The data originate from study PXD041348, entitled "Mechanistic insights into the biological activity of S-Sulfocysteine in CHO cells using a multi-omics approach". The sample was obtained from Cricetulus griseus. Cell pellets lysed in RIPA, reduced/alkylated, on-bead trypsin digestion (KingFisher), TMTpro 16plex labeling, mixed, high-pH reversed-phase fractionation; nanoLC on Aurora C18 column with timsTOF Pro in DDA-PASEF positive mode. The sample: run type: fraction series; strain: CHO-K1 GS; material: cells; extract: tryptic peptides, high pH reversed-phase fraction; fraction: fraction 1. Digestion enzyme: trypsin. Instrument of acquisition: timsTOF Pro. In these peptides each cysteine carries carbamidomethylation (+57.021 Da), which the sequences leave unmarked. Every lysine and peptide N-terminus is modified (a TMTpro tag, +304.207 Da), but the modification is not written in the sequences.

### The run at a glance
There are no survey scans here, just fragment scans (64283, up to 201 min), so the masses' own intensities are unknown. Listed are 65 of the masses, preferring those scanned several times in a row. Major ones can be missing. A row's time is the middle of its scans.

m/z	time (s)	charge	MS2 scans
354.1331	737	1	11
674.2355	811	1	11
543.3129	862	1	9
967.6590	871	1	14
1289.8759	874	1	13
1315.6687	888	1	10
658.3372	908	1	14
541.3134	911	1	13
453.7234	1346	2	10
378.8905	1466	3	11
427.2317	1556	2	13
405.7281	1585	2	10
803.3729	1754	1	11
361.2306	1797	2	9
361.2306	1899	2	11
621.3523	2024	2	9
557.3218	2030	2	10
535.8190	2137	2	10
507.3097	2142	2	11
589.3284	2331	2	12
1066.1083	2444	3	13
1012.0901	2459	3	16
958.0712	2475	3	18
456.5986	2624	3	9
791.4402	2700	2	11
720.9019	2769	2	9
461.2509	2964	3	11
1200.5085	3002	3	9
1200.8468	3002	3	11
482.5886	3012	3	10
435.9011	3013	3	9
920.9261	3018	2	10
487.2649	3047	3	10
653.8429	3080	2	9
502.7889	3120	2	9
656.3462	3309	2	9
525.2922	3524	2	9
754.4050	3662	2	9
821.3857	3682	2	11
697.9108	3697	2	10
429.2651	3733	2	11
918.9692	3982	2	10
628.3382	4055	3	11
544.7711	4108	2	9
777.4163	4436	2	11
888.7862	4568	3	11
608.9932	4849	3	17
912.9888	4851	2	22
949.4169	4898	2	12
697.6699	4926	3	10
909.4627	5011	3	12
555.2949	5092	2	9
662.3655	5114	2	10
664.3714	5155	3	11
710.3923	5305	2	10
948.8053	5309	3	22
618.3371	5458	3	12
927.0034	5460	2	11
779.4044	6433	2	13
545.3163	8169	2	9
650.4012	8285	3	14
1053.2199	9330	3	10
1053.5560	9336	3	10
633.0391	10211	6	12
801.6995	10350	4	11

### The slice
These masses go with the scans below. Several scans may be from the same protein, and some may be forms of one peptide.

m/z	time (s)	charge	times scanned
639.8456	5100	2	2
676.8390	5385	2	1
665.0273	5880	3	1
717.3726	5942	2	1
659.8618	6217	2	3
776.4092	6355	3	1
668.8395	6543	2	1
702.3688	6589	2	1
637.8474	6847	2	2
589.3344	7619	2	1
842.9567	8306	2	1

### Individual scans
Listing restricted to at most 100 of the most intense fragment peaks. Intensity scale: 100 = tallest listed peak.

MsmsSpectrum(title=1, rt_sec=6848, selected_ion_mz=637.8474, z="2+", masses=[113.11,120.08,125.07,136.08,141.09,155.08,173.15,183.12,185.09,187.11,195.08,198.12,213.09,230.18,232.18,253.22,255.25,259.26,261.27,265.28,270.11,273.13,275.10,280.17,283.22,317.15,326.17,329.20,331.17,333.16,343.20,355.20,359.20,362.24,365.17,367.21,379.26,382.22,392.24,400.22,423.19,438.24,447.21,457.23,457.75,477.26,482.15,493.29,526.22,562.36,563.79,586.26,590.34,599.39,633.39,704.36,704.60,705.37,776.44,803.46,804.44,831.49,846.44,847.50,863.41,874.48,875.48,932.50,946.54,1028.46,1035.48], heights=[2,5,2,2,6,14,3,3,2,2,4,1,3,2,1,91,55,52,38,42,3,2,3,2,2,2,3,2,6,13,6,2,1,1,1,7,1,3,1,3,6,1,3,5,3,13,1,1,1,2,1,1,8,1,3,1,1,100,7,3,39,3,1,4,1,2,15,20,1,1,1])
Peptide matches:
1. GDLDVAGPNL | 0.99
From: Neuroblast differentiation-associated protein AHNAK isoform X20 (Ahnak, A0A9J7GVT0)
Peak labels: y3 (343.20), y4 (400.22), b1 (362.24), b2 (477.26), b3 (590.34), b4 (705.37), b5 (804.44), b6 (875.48), b7 (932.50), y3-17 (326.17), a3 (562.36), a5 (776.44)

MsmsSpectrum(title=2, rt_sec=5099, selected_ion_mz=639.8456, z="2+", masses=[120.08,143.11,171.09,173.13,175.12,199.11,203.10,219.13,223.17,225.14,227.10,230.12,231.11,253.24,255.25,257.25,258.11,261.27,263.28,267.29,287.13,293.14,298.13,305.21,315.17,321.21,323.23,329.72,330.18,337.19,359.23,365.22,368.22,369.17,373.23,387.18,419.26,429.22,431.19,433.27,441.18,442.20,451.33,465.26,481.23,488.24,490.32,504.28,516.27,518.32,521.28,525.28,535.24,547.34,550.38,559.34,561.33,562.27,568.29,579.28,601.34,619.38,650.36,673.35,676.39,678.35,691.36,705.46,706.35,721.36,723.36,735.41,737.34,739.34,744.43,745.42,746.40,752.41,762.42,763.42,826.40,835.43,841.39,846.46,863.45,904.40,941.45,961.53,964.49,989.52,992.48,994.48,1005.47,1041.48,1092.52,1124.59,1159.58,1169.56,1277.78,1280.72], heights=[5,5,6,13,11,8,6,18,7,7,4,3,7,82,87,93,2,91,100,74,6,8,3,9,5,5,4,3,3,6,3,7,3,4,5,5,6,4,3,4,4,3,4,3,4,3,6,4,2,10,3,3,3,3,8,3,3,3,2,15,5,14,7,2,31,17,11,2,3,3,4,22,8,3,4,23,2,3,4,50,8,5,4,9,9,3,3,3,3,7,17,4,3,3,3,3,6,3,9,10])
Peptide matches:
1. GGVTGSPEASI | 0.80
From: Neuroblast differentiation-associated protein AHNAK isoform X20 (Ahnak, A0A9J7GVT0), if the peptide is right
Peak labels: y2 (219.13), y5 (516.27), b2 (419.26), b3 (518.32), b4 (619.38), b5 (676.39), b6 (763.42), b8 (989.52), b6-18 (745.42), a8 (961.53), tag ion (305.21)

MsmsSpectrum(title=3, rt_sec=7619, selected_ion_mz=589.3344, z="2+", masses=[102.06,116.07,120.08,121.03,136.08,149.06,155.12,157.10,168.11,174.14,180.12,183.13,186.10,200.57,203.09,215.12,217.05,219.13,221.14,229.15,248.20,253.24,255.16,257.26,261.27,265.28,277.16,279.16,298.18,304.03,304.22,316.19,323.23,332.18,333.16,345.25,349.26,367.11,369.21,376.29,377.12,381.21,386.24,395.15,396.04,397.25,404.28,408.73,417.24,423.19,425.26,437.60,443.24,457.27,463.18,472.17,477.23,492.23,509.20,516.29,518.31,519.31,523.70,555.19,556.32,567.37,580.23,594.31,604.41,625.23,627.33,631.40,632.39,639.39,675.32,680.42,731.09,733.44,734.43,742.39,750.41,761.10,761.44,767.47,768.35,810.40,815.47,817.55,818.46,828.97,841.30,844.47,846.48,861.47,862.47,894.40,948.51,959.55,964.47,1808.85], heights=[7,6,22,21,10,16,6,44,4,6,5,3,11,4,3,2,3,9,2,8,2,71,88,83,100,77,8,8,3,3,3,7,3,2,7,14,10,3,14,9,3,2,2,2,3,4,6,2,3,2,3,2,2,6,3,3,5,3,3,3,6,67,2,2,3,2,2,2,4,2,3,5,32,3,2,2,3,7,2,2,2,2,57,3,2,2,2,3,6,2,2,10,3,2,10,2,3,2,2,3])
Peptide matches:
1. VDLETPSL | 0.98
From: Neuroblast differentiation-associated protein AHNAK isoform X20 (Ahnak, A0A9J7GVT0)
Peak labels: y3 (316.19), y4 (417.24), b1 (404.28), b2 (519.31), b3 (632.39), b4 (761.44), b6 (959.55), y3-18 (298.18), b5-18 (844.47), a1 (376.29), a3 (604.41), imm. E (102.06)

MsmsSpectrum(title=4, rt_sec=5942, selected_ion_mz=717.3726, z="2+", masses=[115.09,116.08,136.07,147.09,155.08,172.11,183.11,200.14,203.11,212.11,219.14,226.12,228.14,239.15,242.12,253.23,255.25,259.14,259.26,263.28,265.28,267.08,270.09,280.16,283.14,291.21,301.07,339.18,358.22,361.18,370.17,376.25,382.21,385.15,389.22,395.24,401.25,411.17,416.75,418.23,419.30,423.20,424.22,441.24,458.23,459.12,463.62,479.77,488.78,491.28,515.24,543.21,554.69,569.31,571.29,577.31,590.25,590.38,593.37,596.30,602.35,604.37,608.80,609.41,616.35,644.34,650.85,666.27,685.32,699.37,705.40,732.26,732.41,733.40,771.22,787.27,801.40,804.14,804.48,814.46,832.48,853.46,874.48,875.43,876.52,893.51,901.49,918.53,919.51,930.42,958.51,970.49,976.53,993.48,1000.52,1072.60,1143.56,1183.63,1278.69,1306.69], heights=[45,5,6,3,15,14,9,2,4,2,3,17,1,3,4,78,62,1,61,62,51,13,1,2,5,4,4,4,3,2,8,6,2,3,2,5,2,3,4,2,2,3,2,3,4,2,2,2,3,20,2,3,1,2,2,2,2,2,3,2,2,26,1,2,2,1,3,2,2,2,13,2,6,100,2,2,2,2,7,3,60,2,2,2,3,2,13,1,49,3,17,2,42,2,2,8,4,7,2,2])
Peptide matches:
1. ADIEVSGPQVD | 0.99
From: Neuroblast differentiation-associated protein AHNAK isoform X20 (Ahnak, A0A9J7GVT0)
Peak labels: y3 (361.18), y4 (458.23), y5 (515.24), b1 (376.25), b2 (491.28), b3 (604.37), b4 (733.40), b5 (832.48), b6 (919.51), b7 (976.53), b5-18 (814.46), b6-18 (901.49), b7-18 (958.51), b9-18 (1183.63), a5 (804.48), int. GPQ (283.14), int. SGPQ (370.17)

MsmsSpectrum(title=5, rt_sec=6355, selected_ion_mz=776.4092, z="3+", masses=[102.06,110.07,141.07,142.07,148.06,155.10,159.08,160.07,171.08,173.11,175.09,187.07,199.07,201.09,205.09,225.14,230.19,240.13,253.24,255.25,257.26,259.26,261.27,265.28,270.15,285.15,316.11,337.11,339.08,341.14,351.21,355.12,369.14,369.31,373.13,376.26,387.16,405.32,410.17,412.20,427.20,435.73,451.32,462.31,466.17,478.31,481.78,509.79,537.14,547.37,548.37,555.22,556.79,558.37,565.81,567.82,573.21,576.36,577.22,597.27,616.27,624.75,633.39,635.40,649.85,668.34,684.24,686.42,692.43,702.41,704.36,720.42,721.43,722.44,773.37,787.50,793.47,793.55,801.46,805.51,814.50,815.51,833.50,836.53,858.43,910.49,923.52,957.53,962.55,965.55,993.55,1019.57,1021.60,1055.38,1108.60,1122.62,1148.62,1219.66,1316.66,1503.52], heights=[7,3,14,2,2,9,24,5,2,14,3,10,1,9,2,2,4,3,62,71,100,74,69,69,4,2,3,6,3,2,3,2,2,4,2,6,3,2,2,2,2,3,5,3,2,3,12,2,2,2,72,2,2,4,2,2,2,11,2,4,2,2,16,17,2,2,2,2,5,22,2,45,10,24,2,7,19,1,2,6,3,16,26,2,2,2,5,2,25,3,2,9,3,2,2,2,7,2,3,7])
Peptide matches:
1. ASLGSLEGEADAEASSPK | 0.99
From: Neuroblast differentiation-associated protein AHNAK isoform X20 (Ahnak, A0A9J7GVT0)
Peak labels: y1 (451.32), y2 (548.37), y3 (635.40), y4 (722.44), y5 (793.47), y7 (993.55), b1 (376.26), b3 (576.36), b4 (633.39), b5 (720.42), b6 (833.50), b7 (962.55), b8 (1019.57), b9 (1148.62), b10 (1219.66), b5-18 (702.41), b6-18 (815.51), b11-18 (1316.66), a5 (692.43), a6 (805.51), int. EGE (316.11), int. GEAD (373.13)

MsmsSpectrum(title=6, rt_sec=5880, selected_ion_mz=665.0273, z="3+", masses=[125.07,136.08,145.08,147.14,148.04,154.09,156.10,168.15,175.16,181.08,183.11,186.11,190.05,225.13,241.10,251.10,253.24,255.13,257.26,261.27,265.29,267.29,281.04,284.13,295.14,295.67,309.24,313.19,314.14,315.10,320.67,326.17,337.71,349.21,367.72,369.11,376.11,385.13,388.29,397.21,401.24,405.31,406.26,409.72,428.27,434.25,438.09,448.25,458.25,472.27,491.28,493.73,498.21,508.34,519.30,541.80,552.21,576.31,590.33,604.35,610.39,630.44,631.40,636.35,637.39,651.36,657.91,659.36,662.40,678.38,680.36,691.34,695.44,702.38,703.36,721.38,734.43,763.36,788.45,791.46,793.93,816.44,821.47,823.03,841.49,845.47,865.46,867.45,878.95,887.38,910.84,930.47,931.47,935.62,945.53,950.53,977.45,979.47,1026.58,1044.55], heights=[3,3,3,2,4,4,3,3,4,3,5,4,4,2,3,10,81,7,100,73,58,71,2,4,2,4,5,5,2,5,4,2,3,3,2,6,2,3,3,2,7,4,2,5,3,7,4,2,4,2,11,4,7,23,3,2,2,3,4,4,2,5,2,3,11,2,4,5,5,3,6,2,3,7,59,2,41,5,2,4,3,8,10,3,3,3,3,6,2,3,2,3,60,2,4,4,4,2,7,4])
Peptide matches:
1. EGPDIDLQSPEGK | 0.99
From: Neuroblast differentiation-associated protein AHNAK isoform X20 (Ahnak, A0A9J7GVT0)
Peak labels: y2 (508.34), y3 (637.39), y4 (734.43), y4(2+) (367.72), y5 (821.47), b1 (434.25), b2 (491.28), b4 (703.36), b5 (816.44), b6 (931.47), b7 (1044.55), a1 (406.26), a5 (788.45), prec-17(3+) (659.36), int. PDI (326.17)

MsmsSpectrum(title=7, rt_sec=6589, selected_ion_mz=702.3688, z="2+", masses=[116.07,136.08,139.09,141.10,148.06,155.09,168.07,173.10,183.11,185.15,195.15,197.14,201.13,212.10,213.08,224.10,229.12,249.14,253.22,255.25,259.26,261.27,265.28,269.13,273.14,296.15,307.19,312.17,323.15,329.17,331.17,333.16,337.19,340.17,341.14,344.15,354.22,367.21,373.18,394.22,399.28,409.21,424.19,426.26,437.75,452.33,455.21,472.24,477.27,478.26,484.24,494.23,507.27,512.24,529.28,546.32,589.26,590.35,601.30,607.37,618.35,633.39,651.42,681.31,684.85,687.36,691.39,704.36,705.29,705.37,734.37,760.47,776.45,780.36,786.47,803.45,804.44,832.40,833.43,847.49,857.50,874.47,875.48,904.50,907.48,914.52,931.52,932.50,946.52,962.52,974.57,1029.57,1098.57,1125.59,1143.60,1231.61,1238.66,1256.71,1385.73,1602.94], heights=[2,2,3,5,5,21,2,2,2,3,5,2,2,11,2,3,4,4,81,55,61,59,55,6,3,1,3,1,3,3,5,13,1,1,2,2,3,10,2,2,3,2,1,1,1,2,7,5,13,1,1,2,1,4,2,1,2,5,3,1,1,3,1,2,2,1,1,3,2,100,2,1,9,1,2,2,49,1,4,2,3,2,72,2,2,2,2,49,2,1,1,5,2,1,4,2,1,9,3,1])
Against scan 1, the neutral mass is about 129.04 Da heavier. The peaks in common include that scan's b2, b3, b4, b5, b6 and b7. Moved by the same mass: scan 1's y3 to 472.24 (y4 here).
Peptide matches:
1. GDLDVAGPNLE | 0.99
From: Neuroblast differentiation-associated protein AHNAK isoform X20 (Ahnak, A0A9J7GVT0)
Peak labels: y1 (148.06), y4 (472.24), b2 (477.27), b3 (590.35), b4 (705.37), b5 (804.44), b6 (875.48), b7 (932.50), b8 (1029.57), b9 (1143.60), y4-17 (455.21), y5-17 (512.24), b4-18 (687.36), b9-18 (1125.59), b10-18 (1238.66), a5 (776.45), a6 (847.49), a7 (904.50), int. GPN (269.13), int. DLD (344.15)

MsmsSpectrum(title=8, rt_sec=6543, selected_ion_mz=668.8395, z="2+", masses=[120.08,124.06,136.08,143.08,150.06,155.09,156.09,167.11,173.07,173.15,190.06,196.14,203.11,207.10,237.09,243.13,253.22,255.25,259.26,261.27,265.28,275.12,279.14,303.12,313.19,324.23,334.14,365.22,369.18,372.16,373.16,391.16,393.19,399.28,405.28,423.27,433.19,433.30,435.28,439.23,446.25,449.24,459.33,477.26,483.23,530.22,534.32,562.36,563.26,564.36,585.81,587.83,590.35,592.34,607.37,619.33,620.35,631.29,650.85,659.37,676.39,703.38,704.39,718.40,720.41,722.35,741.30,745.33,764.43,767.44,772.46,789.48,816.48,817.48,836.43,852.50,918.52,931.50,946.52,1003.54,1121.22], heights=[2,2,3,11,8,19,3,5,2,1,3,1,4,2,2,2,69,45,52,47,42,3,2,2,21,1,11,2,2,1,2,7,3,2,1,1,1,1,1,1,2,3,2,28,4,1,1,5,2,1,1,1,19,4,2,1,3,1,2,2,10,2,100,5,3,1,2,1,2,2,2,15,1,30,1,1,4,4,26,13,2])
Peptide matches:
1. GDINIEGPSM | 0.99
From: Neuroblast differentiation-associated protein AHNAK isoform X20 (Ahnak, A0A9J7GVT0)
Peak labels: y1 (150.06), y2 (237.09), y3 (334.14), y4 (391.16), b2 (477.26), b3 (590.35), b4 (704.39), b5 (817.48), b6 (946.52), b7 (1003.54), a5 (789.48), a6 (918.52)

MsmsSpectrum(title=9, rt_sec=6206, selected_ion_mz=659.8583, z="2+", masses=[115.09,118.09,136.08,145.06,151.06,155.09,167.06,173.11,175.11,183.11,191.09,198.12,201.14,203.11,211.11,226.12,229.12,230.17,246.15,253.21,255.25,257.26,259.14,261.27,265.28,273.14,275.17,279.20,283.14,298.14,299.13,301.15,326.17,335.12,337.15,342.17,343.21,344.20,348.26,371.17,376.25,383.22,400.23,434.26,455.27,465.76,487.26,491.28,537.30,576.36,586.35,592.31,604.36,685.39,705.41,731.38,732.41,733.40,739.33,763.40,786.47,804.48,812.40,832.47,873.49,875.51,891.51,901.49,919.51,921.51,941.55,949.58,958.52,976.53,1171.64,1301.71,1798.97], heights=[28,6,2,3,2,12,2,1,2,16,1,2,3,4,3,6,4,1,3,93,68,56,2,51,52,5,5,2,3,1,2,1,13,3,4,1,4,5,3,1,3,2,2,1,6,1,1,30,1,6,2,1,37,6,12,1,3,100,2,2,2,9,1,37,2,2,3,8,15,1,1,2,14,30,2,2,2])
Compared with scan 4, this peptide measures about 115.03 Da lighter. The peaks in common include that scan's b1, b2, b3, b4, b5, b6 and b7. Moved by the same mass: scan 4's y3 to 246.15 (y2 here).
Peptide matches:
1. ADIEVSGPQV | 0.99
From: Neuroblast differentiation-associated protein AHNAK isoform X20 (Ahnak, A0A9J7GVT0)
Peak labels: y1 (118.09), y2 (246.15), y5 (487.26), b1 (376.25), b2 (491.28), b3 (604.36), b4 (733.40), b5 (832.47), b6 (919.51), b7 (976.53), y3-17 (326.17), b3-18 (586.35), b6-18 (901.49), b7-18 (958.52), a1 (348.26), a3 (576.36), a4 (705.41), a5 (804.48), a6 (891.51)

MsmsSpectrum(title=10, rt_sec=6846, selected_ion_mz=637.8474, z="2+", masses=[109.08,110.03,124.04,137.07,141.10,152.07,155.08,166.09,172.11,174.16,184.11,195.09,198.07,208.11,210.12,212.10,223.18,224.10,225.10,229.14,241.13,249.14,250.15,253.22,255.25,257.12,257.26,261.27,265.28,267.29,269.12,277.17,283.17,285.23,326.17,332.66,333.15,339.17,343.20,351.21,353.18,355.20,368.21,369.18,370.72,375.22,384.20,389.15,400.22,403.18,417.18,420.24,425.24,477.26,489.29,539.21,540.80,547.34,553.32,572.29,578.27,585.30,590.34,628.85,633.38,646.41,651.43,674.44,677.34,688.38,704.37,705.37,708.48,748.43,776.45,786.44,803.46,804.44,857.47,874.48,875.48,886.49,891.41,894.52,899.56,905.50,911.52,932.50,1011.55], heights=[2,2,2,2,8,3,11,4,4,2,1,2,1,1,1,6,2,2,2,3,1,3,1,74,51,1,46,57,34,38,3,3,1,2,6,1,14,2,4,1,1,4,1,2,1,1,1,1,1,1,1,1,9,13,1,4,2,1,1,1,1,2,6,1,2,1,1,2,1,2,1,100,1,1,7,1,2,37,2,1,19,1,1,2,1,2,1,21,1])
The same precursor as scan 1 and at about the same time. Recurring here: that scan's b2, b3, b4, b5, b6, b7, y3 and y4.
Peptide matches:
1. GDLDVAGPNL | 0.99
From: Neuroblast differentiation-associated protein AHNAK isoform X20 (Ahnak, A0A9J7GVT0)
Peak labels: y3 (343.20), y4 (400.22), b2 (477.26), b3 (590.34), b4 (705.37), b5 (804.44), b6 (875.48), b7 (932.50), y3-17 (326.17), b5-18 (786.44), b6-18 (857.47), b8-18 (1011.55), a5 (776.45), prec-18(2+) (628.85), int. GPN (269.12)

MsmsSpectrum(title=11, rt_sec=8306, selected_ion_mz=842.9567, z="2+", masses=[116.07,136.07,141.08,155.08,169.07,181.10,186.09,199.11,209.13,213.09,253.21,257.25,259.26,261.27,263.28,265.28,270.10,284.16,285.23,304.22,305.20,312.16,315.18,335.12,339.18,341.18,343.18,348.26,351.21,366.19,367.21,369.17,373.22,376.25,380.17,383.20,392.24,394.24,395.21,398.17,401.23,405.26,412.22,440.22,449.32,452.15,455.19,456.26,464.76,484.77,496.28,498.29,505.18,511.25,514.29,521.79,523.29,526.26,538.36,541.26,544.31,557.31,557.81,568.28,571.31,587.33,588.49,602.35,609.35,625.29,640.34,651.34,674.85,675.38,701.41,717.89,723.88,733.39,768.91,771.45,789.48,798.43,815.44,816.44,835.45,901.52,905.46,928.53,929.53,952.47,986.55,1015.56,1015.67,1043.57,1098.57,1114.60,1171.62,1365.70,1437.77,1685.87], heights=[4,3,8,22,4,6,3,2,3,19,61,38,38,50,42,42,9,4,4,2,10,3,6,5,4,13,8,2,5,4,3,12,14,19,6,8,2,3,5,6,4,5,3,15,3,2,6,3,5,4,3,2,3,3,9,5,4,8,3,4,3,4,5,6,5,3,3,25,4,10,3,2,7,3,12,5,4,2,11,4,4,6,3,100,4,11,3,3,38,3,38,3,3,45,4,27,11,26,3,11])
Peptide matches:
1. APEVDIGGAGPDVAL | 0.99
From: Neuroblast differentiation-associated protein AHNAK isoform X20 (Ahnak, A0A9J7GVT0)
Peak labels: y5 (514.29), y6 (571.31), b1 (376.25), b3 (602.35), b4 (701.41), b5 (816.44), b6 (929.53), b7 (986.55), b8 (1043.57), b9 (1114.60), b10 (1171.62), y5-18 (496.28), b5-18 (798.43), b12-18 (1365.70), a1 (348.26), int. PDVA (383.20)

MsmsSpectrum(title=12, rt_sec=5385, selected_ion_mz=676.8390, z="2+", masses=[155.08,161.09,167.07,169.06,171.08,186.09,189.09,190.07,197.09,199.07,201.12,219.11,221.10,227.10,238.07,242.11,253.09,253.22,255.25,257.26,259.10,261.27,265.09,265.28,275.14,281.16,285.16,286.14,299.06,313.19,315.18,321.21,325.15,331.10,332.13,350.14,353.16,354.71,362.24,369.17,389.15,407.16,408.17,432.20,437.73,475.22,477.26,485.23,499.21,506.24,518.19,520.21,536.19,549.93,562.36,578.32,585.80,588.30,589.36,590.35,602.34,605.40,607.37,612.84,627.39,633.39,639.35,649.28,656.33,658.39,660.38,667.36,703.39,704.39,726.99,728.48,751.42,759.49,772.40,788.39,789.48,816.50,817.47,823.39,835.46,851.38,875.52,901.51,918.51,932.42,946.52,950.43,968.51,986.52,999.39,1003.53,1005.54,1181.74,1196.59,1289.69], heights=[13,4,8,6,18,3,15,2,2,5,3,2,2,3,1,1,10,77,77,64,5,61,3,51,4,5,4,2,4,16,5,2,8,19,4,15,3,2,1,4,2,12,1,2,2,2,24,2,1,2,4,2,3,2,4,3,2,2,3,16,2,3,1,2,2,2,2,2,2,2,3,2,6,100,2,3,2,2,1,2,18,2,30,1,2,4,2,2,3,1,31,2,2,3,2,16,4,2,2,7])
Relative to scan 8, the neutral mass is about 16.00 Da heavier. Shared peaks include scan 8's b2, b3, b4, b5, b6 and b7. Moved by the same mass: that scan's y2 to 253.09, y3 to 350.14, y4 to 407.16.
Peptide matches:
1. GDINIEGPSM[Oxidation] | 0.98
From: Neuroblast differentiation-associated protein AHNAK isoform X20 (Ahnak, A0A9J7GVT0)
Peak labels: y2 (253.09), y3 (350.14), y4 (407.16), y5 (536.19), y6 (649.28), b2 (477.26), b3 (590.35), b4 (704.39), b5 (817.47), b6 (946.52), b7 (1003.53), y2-64 (189.09), y3-64 (286.14), y3-18 (332.13), y4-18 (389.15), y5-18 (518.19), b7-17 (986.52), a3 (562.36), a5 (789.48), int. GPS (242.11)

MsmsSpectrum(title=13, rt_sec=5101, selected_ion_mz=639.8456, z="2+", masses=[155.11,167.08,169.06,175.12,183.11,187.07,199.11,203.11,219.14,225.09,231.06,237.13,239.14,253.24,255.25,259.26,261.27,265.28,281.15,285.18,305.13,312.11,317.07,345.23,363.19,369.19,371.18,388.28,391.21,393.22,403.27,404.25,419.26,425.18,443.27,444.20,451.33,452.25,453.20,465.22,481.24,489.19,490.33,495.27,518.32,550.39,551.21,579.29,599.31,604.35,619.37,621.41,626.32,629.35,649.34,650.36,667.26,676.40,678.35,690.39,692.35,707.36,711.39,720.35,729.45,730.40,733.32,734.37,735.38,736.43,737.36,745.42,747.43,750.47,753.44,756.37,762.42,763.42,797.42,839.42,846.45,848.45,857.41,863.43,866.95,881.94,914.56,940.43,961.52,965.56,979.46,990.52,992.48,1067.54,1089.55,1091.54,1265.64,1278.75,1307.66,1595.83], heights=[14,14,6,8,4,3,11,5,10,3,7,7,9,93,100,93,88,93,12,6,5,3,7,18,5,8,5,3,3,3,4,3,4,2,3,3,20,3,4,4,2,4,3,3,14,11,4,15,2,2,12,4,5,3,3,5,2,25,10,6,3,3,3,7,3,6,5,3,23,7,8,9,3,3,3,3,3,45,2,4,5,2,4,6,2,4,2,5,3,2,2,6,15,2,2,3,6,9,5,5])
Peptide matches:
1. GGVTGSPEASI | 0.65
From: Neuroblast differentiation-associated protein AHNAK isoform X20 (Ahnak, A0A9J7GVT0), if the peptide is right
Peak labels: y2 (219.14), b2 (419.26), b3 (518.32), b4 (619.37), b5 (676.40), b6 (763.42), b6-18 (745.42), a3 (490.33)

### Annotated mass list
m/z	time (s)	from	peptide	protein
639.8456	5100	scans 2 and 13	GGVTGSPEASI (uncertain)	Ahnak, if the peptide is right
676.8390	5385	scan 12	GDINIEGPSM[Oxidation]	Ahnak
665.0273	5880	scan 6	EGPDIDLQSPEGK	Ahnak
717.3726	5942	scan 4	ADIEVSGPQVD	Ahnak
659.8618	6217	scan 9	ADIEVSGPQV	Ahnak
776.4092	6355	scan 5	ASLGSLEGEADAEASSPK	Ahnak
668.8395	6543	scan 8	GDINIEGPSM	Ahnak
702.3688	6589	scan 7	GDLDVAGPNLE	Ahnak
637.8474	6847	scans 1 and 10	GDLDVAGPNL	Ahnak
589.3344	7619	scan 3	VDLETPSL	Ahnak
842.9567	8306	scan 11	APEVDIGGAGPDVAL	Ahnak

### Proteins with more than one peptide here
- Scans 1, 3, 4, 5, 6, 7, 8, 9, 10, 11 and 12: 9 peptides of Neuroblast differentiation-associated protein AHNAK isoform X20 (Ahnak, A0A9J7GVT0). These scans cover residues 3246-3256, 3316-3325, 3442-3452, 4627-4634, 4737-4751, 4898-4910 and 5416-5433 of its 5551 residues. Scans 2 and 13 may belong here too.